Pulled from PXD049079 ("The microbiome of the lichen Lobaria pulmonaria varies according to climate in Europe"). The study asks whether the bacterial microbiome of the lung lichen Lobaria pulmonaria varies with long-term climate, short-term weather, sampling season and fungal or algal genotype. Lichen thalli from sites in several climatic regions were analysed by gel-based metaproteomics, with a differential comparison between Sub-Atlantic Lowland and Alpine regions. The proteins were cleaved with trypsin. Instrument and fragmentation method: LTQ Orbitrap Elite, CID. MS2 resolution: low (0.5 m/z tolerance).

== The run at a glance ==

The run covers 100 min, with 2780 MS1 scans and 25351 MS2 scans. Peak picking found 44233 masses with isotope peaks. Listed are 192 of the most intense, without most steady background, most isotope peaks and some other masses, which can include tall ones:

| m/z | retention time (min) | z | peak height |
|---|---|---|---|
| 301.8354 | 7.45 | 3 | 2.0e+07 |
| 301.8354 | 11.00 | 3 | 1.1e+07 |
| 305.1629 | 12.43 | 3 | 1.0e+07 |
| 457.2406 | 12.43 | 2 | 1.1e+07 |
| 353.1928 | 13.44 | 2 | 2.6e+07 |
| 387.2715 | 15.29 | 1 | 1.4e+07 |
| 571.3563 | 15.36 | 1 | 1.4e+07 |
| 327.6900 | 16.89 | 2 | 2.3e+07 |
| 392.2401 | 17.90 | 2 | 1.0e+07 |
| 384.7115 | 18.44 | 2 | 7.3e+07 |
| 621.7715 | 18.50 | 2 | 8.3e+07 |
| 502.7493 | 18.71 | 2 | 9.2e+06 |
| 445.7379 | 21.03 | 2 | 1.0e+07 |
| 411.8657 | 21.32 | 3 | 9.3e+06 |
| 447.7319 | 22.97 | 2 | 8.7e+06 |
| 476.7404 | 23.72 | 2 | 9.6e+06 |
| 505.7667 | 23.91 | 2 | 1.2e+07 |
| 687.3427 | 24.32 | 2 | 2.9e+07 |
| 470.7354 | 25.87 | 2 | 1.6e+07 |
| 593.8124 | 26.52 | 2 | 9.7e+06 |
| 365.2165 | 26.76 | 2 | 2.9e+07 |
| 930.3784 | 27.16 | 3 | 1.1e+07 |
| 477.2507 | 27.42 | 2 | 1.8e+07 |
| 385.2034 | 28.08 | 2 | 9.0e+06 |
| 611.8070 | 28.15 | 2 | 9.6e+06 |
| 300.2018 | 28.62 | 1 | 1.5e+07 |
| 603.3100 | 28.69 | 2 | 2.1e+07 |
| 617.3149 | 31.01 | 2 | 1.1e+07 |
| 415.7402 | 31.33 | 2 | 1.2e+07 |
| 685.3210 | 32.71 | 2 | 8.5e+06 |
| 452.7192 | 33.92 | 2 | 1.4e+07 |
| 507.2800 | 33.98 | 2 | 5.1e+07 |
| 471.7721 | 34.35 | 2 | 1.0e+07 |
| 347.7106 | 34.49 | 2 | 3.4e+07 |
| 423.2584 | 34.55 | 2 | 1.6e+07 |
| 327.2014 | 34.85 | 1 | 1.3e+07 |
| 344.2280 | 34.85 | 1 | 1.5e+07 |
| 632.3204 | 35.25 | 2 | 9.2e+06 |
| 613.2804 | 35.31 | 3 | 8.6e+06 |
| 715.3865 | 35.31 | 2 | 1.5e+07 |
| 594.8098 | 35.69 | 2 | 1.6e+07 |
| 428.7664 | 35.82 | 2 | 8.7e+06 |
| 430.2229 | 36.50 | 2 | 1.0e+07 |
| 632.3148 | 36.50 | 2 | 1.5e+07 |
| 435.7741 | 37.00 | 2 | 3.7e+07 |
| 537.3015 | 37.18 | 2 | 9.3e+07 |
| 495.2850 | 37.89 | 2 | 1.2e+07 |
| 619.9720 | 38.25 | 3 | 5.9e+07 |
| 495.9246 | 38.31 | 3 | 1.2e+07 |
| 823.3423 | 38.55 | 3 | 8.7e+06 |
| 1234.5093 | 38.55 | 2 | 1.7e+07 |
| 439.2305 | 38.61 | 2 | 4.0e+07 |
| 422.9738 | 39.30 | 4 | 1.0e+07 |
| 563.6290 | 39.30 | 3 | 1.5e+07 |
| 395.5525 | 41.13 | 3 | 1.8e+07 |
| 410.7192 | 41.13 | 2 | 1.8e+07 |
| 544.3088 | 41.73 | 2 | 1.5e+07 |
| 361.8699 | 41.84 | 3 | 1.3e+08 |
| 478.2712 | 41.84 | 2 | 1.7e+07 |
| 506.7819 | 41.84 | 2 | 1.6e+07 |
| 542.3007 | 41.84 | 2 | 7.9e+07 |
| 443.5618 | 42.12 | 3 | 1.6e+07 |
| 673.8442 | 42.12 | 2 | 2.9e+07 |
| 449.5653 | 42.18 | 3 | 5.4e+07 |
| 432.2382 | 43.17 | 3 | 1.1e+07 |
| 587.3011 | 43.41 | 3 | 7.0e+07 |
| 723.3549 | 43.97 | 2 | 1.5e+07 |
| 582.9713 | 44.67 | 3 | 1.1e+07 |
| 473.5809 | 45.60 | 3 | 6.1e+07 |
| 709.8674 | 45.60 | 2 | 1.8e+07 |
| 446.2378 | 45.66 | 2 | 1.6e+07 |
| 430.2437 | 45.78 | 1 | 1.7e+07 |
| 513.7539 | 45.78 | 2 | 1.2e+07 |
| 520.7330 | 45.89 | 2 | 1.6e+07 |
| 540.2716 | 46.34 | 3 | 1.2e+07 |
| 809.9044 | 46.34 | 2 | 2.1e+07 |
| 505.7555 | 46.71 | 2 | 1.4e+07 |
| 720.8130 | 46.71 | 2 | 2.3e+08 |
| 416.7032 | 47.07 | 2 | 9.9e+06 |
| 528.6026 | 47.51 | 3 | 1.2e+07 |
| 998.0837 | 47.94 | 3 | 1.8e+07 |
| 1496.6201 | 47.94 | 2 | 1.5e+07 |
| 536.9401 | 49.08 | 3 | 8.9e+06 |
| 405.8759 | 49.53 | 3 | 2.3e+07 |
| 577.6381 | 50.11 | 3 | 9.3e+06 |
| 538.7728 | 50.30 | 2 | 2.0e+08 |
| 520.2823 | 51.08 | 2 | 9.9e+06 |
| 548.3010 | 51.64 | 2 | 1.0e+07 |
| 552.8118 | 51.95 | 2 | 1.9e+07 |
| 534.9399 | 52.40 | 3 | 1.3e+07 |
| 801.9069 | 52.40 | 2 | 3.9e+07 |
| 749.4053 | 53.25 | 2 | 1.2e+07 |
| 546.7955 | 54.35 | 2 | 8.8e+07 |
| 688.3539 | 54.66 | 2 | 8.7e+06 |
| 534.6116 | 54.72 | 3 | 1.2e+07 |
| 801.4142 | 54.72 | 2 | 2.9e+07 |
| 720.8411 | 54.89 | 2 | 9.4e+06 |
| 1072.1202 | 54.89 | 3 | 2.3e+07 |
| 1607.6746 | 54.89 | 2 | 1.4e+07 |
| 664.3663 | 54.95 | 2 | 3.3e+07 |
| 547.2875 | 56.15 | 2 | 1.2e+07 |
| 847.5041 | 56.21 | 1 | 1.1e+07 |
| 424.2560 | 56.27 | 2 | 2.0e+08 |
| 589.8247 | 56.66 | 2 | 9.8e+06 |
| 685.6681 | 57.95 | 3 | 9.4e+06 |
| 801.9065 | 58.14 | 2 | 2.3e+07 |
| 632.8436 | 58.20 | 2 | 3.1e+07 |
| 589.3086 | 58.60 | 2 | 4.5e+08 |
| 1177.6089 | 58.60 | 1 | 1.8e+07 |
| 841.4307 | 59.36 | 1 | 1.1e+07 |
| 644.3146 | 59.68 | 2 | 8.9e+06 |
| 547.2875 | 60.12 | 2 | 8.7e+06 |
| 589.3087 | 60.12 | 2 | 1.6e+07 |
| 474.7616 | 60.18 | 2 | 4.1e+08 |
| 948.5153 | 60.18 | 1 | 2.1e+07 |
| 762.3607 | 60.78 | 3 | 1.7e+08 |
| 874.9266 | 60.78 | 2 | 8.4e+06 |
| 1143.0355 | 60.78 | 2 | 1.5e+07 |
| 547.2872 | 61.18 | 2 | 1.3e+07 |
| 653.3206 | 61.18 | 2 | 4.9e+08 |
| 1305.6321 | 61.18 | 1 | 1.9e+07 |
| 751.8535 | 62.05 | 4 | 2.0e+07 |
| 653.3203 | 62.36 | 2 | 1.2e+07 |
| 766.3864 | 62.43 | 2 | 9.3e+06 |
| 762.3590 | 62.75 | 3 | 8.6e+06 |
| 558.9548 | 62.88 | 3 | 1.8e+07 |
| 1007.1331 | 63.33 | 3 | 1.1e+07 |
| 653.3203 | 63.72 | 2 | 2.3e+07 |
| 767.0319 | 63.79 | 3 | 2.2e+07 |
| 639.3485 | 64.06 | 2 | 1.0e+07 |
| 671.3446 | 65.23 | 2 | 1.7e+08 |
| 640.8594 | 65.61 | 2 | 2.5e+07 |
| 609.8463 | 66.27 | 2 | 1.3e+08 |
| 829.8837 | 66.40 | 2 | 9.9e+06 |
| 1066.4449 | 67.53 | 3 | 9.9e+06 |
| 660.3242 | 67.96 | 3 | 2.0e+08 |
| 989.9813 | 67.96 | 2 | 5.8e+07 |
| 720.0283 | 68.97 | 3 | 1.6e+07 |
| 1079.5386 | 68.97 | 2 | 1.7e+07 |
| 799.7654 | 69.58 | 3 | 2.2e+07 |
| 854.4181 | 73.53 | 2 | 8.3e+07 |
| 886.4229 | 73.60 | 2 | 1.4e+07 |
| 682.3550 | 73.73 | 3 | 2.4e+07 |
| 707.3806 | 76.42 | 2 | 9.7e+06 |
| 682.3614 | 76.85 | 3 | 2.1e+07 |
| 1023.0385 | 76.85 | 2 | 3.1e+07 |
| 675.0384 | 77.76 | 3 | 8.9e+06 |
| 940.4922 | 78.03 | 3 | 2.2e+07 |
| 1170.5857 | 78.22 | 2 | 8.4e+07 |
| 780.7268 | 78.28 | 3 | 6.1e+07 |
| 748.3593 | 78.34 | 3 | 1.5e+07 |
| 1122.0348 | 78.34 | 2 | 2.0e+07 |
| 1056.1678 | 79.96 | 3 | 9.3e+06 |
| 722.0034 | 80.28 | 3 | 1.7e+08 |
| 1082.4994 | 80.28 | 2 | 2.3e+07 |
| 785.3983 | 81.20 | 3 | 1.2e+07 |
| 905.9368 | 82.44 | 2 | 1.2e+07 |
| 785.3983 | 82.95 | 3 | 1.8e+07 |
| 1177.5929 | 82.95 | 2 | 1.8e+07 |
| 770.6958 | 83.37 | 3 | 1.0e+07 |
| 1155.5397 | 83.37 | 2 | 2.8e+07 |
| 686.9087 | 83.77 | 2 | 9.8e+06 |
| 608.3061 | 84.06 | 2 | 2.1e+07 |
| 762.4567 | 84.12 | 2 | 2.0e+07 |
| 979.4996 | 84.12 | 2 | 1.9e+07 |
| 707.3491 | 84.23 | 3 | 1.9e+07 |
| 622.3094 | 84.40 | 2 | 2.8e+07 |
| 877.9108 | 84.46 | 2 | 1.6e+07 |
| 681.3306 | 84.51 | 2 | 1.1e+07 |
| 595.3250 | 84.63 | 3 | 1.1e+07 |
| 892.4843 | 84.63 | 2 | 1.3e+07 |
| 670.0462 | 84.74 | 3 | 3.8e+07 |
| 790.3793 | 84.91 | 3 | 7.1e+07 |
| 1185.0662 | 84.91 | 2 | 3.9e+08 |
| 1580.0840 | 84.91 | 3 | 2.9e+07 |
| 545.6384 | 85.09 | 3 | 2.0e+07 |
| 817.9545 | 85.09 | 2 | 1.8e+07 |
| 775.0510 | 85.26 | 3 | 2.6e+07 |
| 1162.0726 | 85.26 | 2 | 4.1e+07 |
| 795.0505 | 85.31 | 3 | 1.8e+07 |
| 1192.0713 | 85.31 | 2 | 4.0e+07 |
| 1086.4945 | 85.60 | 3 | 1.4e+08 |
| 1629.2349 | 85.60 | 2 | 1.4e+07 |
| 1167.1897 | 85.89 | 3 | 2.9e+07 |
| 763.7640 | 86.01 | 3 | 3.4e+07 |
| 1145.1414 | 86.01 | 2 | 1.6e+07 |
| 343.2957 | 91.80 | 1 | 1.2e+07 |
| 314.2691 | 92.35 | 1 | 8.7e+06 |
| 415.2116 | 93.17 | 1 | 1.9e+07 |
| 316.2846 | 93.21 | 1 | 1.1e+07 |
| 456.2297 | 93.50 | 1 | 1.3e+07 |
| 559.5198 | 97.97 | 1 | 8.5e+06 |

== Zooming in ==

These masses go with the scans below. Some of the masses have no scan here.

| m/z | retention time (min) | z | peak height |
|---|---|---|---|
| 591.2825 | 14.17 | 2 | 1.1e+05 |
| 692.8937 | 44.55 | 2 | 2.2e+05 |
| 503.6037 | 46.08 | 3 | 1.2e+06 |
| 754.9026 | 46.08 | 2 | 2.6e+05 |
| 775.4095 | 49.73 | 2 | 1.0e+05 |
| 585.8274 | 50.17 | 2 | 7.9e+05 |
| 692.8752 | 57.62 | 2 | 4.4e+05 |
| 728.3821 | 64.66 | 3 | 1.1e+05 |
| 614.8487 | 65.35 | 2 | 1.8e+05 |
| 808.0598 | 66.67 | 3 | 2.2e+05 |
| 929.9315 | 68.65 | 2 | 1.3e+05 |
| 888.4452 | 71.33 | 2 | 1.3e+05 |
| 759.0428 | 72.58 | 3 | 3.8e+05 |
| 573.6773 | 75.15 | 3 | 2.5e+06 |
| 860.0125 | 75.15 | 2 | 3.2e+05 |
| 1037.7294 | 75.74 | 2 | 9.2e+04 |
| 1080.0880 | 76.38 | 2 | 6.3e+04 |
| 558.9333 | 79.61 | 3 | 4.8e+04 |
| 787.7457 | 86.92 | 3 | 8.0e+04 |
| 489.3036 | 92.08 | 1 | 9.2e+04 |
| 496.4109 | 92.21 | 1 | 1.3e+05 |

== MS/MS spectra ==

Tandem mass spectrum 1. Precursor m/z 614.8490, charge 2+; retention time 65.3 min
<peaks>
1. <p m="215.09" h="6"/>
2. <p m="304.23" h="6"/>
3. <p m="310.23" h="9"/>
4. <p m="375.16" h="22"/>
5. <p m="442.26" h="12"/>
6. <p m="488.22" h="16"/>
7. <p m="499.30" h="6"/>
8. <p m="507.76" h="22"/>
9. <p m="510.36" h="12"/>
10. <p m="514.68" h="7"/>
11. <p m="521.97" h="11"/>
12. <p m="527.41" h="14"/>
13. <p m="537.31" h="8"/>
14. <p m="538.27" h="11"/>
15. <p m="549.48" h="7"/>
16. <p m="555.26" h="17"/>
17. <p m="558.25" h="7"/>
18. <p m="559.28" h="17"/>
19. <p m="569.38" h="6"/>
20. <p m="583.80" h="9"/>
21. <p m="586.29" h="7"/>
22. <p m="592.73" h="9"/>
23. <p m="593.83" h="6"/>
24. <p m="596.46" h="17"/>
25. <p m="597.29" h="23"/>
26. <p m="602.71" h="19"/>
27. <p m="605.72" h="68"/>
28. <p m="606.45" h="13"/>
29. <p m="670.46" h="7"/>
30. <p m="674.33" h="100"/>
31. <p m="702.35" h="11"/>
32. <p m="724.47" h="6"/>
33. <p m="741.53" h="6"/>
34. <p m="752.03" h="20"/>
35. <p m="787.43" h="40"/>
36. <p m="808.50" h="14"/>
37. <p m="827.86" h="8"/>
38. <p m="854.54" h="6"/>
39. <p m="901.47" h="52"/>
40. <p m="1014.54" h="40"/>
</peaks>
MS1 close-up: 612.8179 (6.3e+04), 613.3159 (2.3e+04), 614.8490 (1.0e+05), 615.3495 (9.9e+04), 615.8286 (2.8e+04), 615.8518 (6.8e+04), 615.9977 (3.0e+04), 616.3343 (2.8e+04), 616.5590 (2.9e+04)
Fragment annotation: 304.23 -> y2 +ER; 375.16 -> y3 +A; 488.22 -> y4 +L; 559.28 -> y5 +A; 674.33 -> y6 +D; 787.43 -> y7 +I; 901.47 -> y8 +N; 1014.54 -> y9 +L; 507.76 -> y9^2; 558.25 -> y10^2 +T; 215.09 -> b2 +LT; 442.26 -> b4 +LN; 555.26 -> b5 +I; 670.46 -> b6 +D; 741.53 -> b7 +A; 854.54 -> b8 +L; 549.48 -> y10-H2O^2; 310.23 -> b3-H2O; 537.31 -> b5-H2O; 538.27 -> b5-NH3; 724.47 -> b7-NH3; 605.72 -> precursor-H2O^2
First choice: LTLNIDALAER - secure, 99%

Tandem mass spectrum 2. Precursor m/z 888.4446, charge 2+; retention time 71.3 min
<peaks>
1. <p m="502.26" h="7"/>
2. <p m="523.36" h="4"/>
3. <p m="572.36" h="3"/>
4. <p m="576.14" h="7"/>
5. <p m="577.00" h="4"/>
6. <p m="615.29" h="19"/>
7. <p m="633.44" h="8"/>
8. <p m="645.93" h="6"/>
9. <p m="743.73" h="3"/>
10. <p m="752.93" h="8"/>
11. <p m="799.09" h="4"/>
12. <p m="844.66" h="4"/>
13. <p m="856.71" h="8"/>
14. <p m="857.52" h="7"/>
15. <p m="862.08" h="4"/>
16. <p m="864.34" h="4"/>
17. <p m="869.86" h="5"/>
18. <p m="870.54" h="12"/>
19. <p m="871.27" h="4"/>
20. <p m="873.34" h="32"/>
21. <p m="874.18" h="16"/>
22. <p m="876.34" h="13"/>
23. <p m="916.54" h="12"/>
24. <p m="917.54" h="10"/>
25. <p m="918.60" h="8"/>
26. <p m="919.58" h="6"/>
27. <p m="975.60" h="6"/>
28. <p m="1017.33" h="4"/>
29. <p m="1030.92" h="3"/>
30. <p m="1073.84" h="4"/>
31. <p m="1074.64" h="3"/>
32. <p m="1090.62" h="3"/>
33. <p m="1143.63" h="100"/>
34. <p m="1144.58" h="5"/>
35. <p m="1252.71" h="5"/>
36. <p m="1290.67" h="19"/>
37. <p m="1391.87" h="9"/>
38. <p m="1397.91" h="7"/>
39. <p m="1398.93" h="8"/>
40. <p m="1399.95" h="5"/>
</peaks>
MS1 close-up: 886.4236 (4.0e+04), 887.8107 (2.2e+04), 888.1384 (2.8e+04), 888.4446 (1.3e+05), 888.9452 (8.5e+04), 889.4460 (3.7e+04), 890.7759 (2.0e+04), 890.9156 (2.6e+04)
Fragment annotation: 876.34 -> y8; 975.60 -> y9 +V; 1143.63 -> y11 +PA; 572.36 -> y11^2; 1290.67 -> y12 +F; 645.93 -> y12^2; 1391.87 -> y13 +T; 752.93 -> y14^2 +L; 633.44 -> b6; 615.29 -> b6-H2O; 1144.58 -> y11 isotope
First choice: DGVLTFPAVNVNDADTK - probable, 90%

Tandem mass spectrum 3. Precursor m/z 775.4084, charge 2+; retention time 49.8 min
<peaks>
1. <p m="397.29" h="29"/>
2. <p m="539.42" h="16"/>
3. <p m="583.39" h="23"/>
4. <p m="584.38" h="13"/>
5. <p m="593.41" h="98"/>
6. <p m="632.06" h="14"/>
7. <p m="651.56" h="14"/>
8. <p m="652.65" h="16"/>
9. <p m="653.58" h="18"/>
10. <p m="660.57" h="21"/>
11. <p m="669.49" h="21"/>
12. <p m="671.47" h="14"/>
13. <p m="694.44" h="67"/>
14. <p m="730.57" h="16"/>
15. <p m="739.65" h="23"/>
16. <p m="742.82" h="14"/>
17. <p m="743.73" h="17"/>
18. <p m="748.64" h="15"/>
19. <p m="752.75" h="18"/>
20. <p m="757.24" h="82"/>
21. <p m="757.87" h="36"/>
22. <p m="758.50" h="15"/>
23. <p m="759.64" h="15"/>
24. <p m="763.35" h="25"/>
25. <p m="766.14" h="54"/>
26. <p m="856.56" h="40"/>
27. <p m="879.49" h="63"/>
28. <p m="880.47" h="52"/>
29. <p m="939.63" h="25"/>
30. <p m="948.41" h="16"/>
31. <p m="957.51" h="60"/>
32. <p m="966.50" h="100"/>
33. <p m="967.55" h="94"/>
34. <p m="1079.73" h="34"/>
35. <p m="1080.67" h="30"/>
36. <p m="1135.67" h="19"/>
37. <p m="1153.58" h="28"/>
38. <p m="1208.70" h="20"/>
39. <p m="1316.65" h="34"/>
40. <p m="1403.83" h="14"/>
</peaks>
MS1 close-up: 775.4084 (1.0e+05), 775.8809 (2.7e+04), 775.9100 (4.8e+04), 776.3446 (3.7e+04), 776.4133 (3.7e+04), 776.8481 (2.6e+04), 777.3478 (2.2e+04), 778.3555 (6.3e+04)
Fragment annotation: 397.29 -> y3 +YSK; 593.41 -> y5 +PV; 694.44 -> y6 +T; 879.49 -> y8 +GQ; 966.50 -> y9 +S; 1079.73 -> y10 +L; 1208.70 -> y11 +Q[Deamidated]; 669.49 -> y12^2 +E; 584.38 -> b5; 671.47 -> b6 +S; 856.56 -> b8 +GQ; 957.51 -> b9 +T; 1153.58 -> b11 +PV; 1316.65 -> b12 +Y; 1403.83 -> b13 +S; 660.57 -> y12-H2O^2; 939.63 -> b9-H2O; 1135.67 -> b11-H2O; 766.14 -> precursor-H2O^2; 1080.67 -> y10 isotope
First choice: VLEQ[Deamidated]LSGQTPVYSK - probable, 90%; VLEQLSGQ[Deamidated]TPVYSK - outside chance, 5%
Same sequence; the site is what is uncertain.

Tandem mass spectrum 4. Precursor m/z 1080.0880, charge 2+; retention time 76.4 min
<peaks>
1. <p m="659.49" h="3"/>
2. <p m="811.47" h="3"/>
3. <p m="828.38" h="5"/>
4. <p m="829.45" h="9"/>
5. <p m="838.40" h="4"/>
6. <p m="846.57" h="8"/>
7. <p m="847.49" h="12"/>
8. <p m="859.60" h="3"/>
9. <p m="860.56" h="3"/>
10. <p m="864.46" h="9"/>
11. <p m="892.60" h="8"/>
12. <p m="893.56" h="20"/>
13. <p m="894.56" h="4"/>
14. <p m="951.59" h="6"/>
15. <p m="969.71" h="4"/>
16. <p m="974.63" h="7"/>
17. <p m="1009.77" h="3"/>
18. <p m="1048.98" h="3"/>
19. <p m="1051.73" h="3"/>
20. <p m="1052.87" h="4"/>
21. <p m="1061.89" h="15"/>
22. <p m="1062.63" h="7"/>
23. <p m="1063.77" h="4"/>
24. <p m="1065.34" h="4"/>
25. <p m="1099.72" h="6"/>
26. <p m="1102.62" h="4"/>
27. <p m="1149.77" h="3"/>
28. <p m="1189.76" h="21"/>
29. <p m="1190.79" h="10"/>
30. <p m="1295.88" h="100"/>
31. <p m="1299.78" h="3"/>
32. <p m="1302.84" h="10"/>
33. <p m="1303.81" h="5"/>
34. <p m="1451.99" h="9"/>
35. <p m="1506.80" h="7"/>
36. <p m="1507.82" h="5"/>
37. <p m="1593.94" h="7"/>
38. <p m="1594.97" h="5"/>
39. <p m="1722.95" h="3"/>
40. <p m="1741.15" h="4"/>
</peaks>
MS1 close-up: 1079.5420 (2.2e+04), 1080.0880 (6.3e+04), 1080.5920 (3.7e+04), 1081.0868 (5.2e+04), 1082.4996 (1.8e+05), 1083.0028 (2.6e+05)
Fragment annotation: 1295.88 -> y13; 1451.99 -> y15 +GV; 864.46 -> b8; 846.57 -> b8-H2O; 847.49 -> b8-NH3
First choice: ETYNSLGVPVGATVQAIQAIK - uncertain, 60%; another sequence or form - uncertain, 40%

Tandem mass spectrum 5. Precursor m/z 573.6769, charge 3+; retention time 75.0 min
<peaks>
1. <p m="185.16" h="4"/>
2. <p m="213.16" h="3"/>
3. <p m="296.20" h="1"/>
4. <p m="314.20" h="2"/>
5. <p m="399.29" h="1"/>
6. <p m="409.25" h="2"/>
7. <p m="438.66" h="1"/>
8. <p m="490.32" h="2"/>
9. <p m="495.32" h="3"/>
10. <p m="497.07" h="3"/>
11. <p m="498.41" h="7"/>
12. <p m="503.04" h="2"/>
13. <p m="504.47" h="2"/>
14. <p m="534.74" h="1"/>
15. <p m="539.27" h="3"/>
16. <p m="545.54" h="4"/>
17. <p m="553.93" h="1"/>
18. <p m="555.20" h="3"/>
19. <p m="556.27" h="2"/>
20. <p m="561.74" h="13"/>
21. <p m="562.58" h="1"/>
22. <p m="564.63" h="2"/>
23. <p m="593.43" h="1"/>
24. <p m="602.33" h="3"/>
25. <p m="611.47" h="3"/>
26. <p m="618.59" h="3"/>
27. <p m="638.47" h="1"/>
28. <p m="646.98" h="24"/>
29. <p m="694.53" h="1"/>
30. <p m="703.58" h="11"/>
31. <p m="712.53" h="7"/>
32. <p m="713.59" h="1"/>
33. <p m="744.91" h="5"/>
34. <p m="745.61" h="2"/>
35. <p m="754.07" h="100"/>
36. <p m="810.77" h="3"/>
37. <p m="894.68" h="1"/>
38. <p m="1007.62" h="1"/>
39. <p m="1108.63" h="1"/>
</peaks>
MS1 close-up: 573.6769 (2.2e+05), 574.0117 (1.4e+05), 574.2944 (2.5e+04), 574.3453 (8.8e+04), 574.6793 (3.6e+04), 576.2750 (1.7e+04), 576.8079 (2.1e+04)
Fragment annotation: 498.41 -> y4; 611.47 -> y5 +L; 712.53 -> y6 +T; 618.59 -> y11^2; 646.98 -> y12^2 +G; 703.58 -> y13^2 +L; 754.07 -> y14^2 +T; 810.77 -> y15^2 +I; 213.16 -> b2 +VI; 314.20 -> b3 +T; 1007.62 -> b10; 1108.63 -> b11 +T; 744.91 -> y14-H2O^2; 495.32 -> b10-H2O^2; 602.33 -> b12-H2O^2; 185.16 -> a2; 713.59 -> y6 isotope
First choice: VITLGGDHTITLPLLR - secure, 99%

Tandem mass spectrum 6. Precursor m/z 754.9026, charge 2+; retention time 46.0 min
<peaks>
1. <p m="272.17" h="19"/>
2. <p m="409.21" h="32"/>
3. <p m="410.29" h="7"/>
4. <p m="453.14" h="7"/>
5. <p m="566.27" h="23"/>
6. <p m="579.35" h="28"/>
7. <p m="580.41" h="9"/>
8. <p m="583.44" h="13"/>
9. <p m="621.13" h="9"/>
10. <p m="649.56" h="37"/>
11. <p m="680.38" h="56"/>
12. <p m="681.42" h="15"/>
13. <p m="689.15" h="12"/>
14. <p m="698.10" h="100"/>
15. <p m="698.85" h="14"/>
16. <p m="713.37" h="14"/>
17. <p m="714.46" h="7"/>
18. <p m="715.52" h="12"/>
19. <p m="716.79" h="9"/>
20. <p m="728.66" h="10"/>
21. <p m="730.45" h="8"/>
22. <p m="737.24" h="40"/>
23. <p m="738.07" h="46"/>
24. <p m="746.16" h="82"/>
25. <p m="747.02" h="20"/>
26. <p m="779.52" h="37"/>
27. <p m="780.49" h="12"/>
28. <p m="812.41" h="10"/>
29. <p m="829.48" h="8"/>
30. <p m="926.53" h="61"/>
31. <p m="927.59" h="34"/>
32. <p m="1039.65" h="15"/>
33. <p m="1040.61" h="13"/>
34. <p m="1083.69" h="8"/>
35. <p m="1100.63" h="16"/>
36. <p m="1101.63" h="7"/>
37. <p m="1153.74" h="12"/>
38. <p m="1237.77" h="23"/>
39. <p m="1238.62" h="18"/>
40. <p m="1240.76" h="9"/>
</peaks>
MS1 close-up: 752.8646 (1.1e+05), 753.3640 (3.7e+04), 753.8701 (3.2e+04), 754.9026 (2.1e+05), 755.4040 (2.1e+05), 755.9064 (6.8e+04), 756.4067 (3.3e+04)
Fragment annotation: 272.17 -> y2 +PR; 409.21 -> y3 +H; 579.35 -> y5 +GI; 680.38 -> y6 +T; 779.52 -> y7 +V; 926.53 -> y8 +F; 1039.65 -> y9 +L; 1153.74 -> y10 +N; 1240.76 -> y11 +S; 621.13 -> y11^2; 649.56 -> y12^2 +G; 698.10 -> y13^2 +P; 583.44 -> b6; 730.45 -> b7 +F; 829.48 -> b8 +V; 1100.63 -> b11 +TGI; 1237.77 -> b12 +H; 689.15 -> y13-H2O^2; 453.14 -> b5-NH3; 566.27 -> b6-NH3; 713.37 -> b7-NH3; 812.41 -> b8-NH3; 1083.69 -> b11-NH3; 746.16 -> precursor-H2O^2; 410.29 -> y3 isotope; 580.41 -> y5 isotope; 681.42 -> y6 isotope; 714.46 -> b7-NH3 isotope; 780.49 -> y7 isotope; 927.59 -> y8 isotope; 1101.63 -> b11 isotope; 1238.62 -> b12 isotope
First choice: NPGSNLFVTGIHPR - secure, 99%

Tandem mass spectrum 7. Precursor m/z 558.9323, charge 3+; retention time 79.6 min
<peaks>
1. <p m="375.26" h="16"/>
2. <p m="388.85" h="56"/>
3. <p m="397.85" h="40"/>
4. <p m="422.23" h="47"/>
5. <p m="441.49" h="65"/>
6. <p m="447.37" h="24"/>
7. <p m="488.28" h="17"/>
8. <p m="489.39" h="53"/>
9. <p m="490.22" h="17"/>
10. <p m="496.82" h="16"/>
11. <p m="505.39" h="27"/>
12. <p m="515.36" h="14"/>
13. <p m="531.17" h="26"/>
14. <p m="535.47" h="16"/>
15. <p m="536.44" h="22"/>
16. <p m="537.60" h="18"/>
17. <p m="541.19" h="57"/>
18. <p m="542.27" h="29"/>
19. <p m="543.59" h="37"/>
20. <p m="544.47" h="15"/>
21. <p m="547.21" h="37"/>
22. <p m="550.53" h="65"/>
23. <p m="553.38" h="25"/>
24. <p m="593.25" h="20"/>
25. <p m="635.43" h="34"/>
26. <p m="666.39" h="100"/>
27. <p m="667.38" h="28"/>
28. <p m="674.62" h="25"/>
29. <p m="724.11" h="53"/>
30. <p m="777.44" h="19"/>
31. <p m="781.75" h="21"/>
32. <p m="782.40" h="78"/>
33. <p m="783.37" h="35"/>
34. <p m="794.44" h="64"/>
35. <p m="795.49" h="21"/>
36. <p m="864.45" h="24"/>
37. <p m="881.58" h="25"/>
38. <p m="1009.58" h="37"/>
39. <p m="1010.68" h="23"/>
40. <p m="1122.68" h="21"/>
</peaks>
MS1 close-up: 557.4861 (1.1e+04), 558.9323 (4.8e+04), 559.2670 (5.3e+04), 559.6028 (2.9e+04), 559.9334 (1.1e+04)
Fragment annotation: 422.23 -> y3 +M[Oxidation]QK; 666.39 -> y5 +LM; 794.44 -> y6 +Q; 397.85 -> y6^2; 447.37 -> y7^2 +V; 724.11 -> y11^2; 781.75 -> y12^2 +D; 635.43 -> b5; 782.40 -> b6 +F; 881.58 -> b7 +V; 441.49 -> b7^2; 1009.58 -> b8 +Q; 505.39 -> b8^2; 1122.68 -> b9 +L; 777.44 -> y6-NH3; 488.28 -> b4-H2O; 864.45 -> b7-NH3; 667.38 -> y5 isotope; 783.37 -> b6 isotope; 795.49 -> y6 isotope; 1010.68 -> b8 isotope
First choice: IDYNEFVQLMM[Oxidation]QK - probable, 95%; IDYNEFVQLM[Oxidation]MQK - outside chance, 5%
Same sequence; the site is what is uncertain.

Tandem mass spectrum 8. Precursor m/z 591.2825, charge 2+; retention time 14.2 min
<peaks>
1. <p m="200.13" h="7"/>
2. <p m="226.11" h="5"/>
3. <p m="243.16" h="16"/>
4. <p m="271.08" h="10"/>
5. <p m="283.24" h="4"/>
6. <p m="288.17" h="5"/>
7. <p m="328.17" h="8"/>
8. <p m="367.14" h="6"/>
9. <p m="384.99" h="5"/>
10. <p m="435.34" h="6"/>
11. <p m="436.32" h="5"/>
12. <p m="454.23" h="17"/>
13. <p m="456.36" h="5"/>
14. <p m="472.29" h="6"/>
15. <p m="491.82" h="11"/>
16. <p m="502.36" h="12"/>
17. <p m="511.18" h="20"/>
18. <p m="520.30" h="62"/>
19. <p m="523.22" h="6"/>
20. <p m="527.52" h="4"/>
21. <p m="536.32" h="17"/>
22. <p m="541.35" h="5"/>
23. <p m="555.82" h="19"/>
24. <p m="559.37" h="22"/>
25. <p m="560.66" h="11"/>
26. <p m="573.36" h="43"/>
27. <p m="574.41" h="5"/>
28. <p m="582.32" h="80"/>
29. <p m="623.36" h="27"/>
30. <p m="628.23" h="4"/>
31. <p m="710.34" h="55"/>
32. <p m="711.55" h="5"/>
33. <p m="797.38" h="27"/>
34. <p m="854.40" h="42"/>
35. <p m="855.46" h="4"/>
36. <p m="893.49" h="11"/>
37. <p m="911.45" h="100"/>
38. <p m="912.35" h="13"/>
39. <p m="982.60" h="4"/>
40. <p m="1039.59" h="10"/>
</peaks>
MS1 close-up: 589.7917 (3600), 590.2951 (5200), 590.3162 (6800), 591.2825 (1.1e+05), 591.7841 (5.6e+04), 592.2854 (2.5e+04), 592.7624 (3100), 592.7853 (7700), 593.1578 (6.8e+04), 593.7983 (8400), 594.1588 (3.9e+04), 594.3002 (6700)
Fragment annotation: 288.17 -> y2 +LR; 435.34 -> y3 +M[Oxidation]; 536.32 -> y4 +T; 623.36 -> y5 +S; 710.34 -> y6 +S; 797.38 -> y7 +S; 854.40 -> y8 +G; 911.45 -> y9 +G; 456.36 -> y9^2; 982.60 -> y10 +A; 491.82 -> y10^2; 1039.59 -> y11 +G; 520.30 -> y11^2; 555.82 -> y12^2 +A; 200.13 -> b3 +AAG; 271.08 -> b4 +A; 328.17 -> b5 +G; 472.29 -> b7 +GS; 559.37 -> b8 +S; 893.49 -> y9-H2O; 367.14 -> b6-H2O; 454.23 -> b7-H2O; 541.35 -> b8-H2O; 628.23 -> b9-H2O; 243.16 -> a4; 582.32 -> precursor-H2O^2; 855.46 -> y8 isotope; 912.35 -> y9 isotope
First choice: AAGAGGSSSTM[Oxidation]LR - secure, 99%

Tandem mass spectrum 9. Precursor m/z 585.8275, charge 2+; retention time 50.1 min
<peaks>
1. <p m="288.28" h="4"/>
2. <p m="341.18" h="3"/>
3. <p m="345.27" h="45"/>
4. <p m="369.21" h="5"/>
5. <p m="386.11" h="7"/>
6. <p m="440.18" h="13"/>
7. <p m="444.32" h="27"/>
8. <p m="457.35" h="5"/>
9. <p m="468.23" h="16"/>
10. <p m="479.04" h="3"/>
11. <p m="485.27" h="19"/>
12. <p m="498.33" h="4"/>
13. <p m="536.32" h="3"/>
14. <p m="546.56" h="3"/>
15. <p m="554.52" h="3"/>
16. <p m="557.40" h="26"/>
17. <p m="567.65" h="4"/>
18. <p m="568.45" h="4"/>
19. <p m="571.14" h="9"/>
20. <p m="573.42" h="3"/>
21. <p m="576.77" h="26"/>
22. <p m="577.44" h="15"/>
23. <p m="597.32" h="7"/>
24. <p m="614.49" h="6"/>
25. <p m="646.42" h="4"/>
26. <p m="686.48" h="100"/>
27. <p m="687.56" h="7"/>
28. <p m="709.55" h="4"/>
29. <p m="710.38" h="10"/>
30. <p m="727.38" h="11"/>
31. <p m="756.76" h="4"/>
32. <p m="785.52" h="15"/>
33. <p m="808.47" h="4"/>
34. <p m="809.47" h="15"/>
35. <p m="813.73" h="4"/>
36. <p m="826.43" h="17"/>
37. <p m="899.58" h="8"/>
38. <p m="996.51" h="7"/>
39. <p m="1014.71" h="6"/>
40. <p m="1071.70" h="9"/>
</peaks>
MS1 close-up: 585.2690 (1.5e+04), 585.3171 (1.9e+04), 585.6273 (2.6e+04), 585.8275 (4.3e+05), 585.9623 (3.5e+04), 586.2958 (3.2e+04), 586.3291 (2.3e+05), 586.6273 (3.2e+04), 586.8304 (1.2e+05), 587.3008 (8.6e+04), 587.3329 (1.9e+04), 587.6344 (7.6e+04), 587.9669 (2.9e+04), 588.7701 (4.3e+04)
Fragment annotation: 288.28 -> y2 +IR; 345.27 -> y3 +G; 444.32 -> y4 +V; 557.40 -> y5 +L; 686.48 -> y6 +E; 785.52 -> y7 +V; 899.58 -> y8 +N; 1014.71 -> y9 +D; 1071.70 -> y10 +G; 536.32 -> y10^2; 386.11 -> b4; 485.27 -> b5 +V; 727.38 -> b7 +EL; 826.43 -> b8 +V; 369.21 -> b4-NH3; 468.23 -> b5-NH3; 597.32 -> b6-NH3; 710.38 -> b7-NH3; 808.47 -> b8-H2O; 809.47 -> b8-NH3; 457.35 -> a5; 576.77 -> precursor-H2O^2; 687.56 -> y6 isotope
First choice: VGDNVELVGIR - secure, 99%

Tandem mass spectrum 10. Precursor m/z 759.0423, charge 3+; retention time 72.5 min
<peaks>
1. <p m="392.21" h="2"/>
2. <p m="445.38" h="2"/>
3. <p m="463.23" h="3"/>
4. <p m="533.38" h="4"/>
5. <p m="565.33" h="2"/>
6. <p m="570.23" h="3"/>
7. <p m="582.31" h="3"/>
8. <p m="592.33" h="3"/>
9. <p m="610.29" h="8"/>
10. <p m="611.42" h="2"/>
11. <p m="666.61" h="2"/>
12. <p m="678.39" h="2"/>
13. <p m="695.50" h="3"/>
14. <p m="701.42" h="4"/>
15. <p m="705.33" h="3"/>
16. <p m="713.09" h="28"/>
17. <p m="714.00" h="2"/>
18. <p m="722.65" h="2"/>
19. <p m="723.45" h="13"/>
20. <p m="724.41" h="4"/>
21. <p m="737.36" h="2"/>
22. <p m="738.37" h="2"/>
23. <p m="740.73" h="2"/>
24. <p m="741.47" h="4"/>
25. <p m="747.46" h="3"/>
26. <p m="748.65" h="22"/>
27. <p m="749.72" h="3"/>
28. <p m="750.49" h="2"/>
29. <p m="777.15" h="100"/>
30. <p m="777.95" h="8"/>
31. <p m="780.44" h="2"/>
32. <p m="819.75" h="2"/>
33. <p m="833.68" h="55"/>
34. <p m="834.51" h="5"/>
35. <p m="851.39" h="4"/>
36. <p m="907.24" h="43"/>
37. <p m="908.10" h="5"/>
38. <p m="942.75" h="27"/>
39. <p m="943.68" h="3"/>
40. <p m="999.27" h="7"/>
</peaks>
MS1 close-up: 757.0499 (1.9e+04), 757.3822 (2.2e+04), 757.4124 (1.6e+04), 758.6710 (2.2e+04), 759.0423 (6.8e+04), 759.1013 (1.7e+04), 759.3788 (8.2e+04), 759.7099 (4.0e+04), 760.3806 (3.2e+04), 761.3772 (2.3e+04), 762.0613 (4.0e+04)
Fragment annotation: 533.38 -> y10^2; 713.09 -> y13^2 +PFD; 748.65 -> y14^2 +A; 777.15 -> y15^2 +G; 833.68 -> y16^2 +I; 907.24 -> y17^2 +F; 942.75 -> y18^2 +A; 392.21 -> b3 +YDI; 463.23 -> b4 +A; 610.29 -> b5 +F; 723.45 -> b6 +I; 780.44 -> b7 +G; 851.39 -> b8 +A; 701.42 -> y6-H2O; 592.33 -> b5-H2O; 705.33 -> b6-H2O; 611.42 -> b5 isotope; 724.41 -> b6 isotope
First choice: YDIAFIGAPFDTGTSYRPGAR - probable, 90%

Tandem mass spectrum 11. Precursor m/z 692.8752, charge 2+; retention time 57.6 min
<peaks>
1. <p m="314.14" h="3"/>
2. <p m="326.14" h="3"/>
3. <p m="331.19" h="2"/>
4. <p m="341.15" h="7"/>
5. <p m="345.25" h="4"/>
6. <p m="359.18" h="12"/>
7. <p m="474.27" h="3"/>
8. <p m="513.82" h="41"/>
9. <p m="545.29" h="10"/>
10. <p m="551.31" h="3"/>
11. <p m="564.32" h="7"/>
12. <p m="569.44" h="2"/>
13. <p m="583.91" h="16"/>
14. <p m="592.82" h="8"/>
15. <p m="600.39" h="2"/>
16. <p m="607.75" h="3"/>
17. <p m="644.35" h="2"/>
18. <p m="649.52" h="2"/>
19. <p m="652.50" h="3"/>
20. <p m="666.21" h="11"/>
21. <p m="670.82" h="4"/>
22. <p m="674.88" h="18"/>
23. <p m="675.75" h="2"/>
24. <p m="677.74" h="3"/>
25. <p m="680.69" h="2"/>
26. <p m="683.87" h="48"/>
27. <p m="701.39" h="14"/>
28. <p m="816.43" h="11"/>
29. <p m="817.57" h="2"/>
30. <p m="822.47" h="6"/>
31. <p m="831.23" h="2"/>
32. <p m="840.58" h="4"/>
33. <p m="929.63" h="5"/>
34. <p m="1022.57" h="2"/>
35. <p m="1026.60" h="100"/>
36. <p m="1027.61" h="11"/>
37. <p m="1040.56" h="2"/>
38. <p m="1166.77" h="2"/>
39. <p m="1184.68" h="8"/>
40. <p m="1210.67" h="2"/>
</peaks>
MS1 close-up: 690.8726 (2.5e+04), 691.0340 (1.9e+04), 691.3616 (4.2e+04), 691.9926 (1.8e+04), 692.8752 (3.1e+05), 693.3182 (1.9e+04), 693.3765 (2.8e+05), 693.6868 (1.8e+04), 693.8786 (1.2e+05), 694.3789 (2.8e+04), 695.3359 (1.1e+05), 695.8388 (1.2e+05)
Fragment annotation: 345.25 -> y3 +GIR; 474.27 -> y4 +E; 545.29 -> y5 +A; 644.35 -> y6 +V; 701.39 -> y7 +G; 816.43 -> y8 +D; 929.63 -> y9 +I; 1026.60 -> y10 +P; 513.82 -> y10^2; 564.32 -> y11^2 +T; 1184.68 -> y12 +G; 592.82 -> y12^2; 649.52 -> y13^2 +L; 359.18 -> b4; 840.58 -> b9; 1040.56 -> b11 +AE; 1210.67 -> b13 +GI; 583.91 -> y12-H2O^2; 341.15 -> b4-H2O; 551.31 -> b6-H2O; 666.21 -> b7-H2O; 822.47 -> b9-H2O; 1022.57 -> b11-H2O; 331.19 -> a4; 683.87 -> precursor-H2O^2; 817.57 -> y8 isotope; 1027.61 -> y10 isotope
First choice: SLGTPIDGVAEGIR - secure, 99%

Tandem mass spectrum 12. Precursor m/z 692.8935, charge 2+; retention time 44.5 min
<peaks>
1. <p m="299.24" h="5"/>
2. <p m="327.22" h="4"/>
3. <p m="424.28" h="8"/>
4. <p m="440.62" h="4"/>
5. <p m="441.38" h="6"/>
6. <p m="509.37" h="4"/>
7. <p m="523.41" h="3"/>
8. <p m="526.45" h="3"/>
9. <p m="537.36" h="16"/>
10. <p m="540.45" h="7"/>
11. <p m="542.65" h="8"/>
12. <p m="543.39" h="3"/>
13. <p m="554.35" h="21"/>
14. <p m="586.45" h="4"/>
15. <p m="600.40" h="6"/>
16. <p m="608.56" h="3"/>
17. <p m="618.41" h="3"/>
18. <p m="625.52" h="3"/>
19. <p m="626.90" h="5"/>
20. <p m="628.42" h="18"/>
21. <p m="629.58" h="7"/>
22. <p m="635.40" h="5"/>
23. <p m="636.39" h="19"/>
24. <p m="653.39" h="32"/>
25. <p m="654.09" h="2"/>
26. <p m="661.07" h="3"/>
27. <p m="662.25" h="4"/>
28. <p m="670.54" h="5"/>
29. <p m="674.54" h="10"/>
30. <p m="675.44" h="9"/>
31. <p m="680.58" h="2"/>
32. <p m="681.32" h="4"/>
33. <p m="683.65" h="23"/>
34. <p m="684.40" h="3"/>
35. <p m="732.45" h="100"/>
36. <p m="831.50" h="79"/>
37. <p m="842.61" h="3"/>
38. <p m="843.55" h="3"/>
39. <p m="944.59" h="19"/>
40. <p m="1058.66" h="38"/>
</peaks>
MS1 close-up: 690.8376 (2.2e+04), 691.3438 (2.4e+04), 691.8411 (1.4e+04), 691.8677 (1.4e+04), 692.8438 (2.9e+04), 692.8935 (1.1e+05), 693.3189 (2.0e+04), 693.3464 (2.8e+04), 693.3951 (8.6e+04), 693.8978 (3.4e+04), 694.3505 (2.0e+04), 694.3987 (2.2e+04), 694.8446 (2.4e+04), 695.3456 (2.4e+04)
Fragment annotation: 732.45 -> y8; 831.50 -> y9 +V; 944.59 -> y10 +I; 1058.66 -> y11 +N; 586.45 -> y12^2 +I; 327.22 -> b4; 441.38 -> b5 +N; 554.35 -> b6 +I; 653.39 -> b7 +V; 618.41 -> y7-NH3; 424.28 -> b5-NH3; 537.36 -> b6-NH3; 636.39 -> b7-NH3; 299.24 -> a4; 526.45 -> a6; 625.52 -> a7; 683.65 -> precursor-H2O^2
First choice: AAAINIVPTSTGAAK - probable, 90%

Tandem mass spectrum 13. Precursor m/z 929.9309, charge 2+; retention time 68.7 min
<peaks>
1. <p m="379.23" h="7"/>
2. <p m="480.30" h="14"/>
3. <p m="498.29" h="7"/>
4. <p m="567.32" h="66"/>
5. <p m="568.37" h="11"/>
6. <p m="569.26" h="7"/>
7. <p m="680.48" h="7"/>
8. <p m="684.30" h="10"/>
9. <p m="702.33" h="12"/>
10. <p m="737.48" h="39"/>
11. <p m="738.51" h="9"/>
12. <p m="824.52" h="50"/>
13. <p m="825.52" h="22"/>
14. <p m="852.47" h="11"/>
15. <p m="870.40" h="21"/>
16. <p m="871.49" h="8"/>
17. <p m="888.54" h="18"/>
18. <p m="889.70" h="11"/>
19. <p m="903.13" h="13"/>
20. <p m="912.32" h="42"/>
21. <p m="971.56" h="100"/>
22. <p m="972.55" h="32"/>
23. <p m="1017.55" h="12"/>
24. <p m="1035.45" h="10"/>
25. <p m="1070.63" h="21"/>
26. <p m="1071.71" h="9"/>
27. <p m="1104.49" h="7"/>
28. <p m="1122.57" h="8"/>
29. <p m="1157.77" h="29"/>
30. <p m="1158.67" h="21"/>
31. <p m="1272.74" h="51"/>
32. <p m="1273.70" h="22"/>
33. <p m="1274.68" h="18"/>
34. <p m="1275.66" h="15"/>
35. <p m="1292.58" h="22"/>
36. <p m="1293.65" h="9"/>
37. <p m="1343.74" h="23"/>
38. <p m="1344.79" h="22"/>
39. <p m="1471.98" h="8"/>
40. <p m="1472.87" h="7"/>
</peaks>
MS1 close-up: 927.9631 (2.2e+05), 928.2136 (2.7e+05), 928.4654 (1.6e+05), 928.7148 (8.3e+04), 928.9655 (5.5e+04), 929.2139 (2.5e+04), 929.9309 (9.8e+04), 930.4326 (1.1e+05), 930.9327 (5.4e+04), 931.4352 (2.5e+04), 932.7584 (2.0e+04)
Fragment annotation: 379.23 -> y3 +FGR; 480.30 -> y4 +T; 567.32 -> y5 +S; 680.48 -> y6 +I; 737.48 -> y7 +G; 824.52 -> y8 +S; 971.56 -> y9 +F; 1070.63 -> y10 +V; 1157.77 -> y11 +S; 1272.74 -> y12 +D; 1343.74 -> y13 +A; 1471.98 -> y14 +Q; 702.33 -> b8; 888.54 -> b10 +SV; 1035.45 -> b11 +F; 1122.57 -> b12 +S; 1292.58 -> b14 +GI; 498.29 -> b6-H2O; 684.30 -> b8-H2O; 870.40 -> b10-H2O; 1017.55 -> b11-H2O; 1104.49 -> b12-H2O; 568.37 -> y5 isotope; 738.51 -> y7 isotope; 825.52 -> y8 isotope; 871.49 -> b10-H2O isotope; 889.70 -> b10 isotope; 972.55 -> y9 isotope; 1071.71 -> y10 isotope; 1158.67 -> y11 isotope; 1273.70 -> y12 isotope; 1293.65 -> b14 isotope; 1344.79 -> y13 isotope; 1472.87 -> y14 isotope
First choice: GDGGTQADSVFSGISTFGR - secure, 99%

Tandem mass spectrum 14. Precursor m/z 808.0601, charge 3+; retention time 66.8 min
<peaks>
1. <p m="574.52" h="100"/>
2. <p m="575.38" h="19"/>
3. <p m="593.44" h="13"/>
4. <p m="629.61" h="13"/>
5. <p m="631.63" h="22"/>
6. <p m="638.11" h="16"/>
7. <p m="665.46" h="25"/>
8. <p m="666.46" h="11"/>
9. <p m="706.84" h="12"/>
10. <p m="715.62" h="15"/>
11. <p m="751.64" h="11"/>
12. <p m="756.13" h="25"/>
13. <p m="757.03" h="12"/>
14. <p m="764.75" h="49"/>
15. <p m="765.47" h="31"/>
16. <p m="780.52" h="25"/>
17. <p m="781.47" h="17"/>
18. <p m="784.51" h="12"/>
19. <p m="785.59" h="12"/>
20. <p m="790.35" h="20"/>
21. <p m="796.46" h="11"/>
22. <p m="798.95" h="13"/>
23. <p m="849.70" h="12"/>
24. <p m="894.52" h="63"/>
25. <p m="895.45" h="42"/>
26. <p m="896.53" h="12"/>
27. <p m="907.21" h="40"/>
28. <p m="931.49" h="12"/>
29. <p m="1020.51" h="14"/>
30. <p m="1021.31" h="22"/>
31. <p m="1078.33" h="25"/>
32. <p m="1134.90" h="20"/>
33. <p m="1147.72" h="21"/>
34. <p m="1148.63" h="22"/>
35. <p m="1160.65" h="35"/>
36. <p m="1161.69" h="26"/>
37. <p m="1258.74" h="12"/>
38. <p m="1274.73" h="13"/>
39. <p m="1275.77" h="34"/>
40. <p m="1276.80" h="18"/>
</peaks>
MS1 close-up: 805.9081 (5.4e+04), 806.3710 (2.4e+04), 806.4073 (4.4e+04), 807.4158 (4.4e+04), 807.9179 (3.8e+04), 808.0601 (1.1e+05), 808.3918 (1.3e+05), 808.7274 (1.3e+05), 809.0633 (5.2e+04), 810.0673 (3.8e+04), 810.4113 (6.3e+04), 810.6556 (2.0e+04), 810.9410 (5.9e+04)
Fragment annotation: none
First choice: not identified

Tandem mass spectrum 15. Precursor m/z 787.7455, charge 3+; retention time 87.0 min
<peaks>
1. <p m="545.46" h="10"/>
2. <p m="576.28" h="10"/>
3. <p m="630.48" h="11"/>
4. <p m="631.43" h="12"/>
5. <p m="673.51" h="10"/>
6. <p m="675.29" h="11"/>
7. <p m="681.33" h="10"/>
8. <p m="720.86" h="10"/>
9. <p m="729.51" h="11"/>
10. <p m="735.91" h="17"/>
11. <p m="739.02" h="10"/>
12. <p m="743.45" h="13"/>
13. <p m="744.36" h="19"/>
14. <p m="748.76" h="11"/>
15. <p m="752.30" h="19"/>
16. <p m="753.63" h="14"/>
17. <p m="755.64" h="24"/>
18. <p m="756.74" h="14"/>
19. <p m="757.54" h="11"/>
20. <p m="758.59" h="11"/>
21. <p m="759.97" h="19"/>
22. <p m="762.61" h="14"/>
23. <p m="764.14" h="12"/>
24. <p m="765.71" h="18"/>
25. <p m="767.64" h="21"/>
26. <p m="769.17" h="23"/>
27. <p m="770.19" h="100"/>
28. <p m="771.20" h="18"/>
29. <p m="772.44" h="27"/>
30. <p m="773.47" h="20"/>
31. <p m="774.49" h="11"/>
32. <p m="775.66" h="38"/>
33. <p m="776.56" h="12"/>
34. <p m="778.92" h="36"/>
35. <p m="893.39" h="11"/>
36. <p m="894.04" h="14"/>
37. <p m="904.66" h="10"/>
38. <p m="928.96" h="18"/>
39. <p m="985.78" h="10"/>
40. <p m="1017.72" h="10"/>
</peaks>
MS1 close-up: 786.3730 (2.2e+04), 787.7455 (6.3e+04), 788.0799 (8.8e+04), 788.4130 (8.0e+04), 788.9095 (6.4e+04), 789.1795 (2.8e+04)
Fragment annotation: 576.28 -> y6; 775.66 -> y8 +QA; 893.39 -> b16^2; 928.96 -> b17^2 +A; 729.51 -> y14^2 or b13^2; 776.56 -> y8 isotope
First choice: M[Oxidation]ENTLGLEIIEVVEQAAIASSK - uncertain, 60%; another sequence or form - uncertain, 40%

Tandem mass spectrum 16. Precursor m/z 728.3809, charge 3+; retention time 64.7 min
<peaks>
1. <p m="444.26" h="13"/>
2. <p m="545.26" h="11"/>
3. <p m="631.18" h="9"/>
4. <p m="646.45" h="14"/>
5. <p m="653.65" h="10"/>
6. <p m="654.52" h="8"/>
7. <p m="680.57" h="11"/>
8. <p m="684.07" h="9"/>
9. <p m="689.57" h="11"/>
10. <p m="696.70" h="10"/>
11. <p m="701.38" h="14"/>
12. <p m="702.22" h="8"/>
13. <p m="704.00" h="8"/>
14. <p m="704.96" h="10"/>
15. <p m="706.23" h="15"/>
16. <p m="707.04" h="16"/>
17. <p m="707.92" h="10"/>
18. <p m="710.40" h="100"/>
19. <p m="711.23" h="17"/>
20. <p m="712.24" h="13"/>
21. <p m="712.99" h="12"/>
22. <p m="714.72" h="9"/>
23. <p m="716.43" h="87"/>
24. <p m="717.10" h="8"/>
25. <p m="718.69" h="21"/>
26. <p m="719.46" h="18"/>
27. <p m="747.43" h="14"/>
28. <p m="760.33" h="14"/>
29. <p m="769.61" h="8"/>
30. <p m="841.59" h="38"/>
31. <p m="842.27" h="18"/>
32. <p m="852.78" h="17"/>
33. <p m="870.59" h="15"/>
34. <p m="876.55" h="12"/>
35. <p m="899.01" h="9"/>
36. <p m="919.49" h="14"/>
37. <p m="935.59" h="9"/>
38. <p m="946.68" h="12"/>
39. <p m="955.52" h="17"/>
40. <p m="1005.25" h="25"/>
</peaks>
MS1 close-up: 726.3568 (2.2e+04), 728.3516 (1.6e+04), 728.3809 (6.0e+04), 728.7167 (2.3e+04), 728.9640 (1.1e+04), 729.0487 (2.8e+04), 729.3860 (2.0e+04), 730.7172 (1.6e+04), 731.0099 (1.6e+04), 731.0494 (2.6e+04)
Fragment annotation: 444.26 -> y4; 545.26 -> y5 +T; 646.45 -> y6 +T; 747.43 -> y7 +T; 876.55 -> y8 +E; 689.57 -> y13^2; 919.49 -> b8; 769.61 -> b14^2; 870.59 -> b16^2 +TT; 899.01 -> b17^2 +G; 955.52 -> b18^2 +I; 1005.25 -> b19^2 +V; 760.33 -> b14-H2O^2
First choice: QHQIADLIGTTEETTTGIVR - secure, 99%

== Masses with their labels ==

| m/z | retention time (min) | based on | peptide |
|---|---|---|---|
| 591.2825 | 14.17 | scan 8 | AAGAGGSSSTM[Oxidation]LR |
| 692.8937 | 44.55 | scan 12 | AAAINIVPTSTGAAK |
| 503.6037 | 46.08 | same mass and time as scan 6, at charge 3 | NPGSNLFVTGIHPR |
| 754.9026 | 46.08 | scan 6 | NPGSNLFVTGIHPR |
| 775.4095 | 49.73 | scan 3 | VLEQ[Deamidated]LSGQTPVYSK (site uncertain) |
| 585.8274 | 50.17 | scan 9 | VGDNVELVGIR |
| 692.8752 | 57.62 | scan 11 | SLGTPIDGVAEGIR |
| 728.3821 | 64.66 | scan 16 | QHQIADLIGTTEETTTGIVR |
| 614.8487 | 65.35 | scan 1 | LTLNIDALAER |
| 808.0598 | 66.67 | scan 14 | not assigned |
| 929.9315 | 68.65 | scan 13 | GDGGTQADSVFSGISTFGR |
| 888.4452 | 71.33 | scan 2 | DGVLTFPAVNVNDADTK |
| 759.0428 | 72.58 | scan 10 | YDIAFIGAPFDTGTSYRPGAR |
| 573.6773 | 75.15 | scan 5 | VITLGGDHTITLPLLR |
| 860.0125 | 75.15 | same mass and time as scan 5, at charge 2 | VITLGGDHTITLPLLR |
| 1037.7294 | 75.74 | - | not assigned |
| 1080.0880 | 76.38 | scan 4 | ETYNSLGVPVGATVQAIQAIK (uncertain) |
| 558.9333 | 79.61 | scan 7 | IDYNEFVQLMM[Oxidation]QK (site uncertain) |
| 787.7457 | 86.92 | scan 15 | M[Oxidation]ENTLGLEIIEVVEQAAIASSK (uncertain) |
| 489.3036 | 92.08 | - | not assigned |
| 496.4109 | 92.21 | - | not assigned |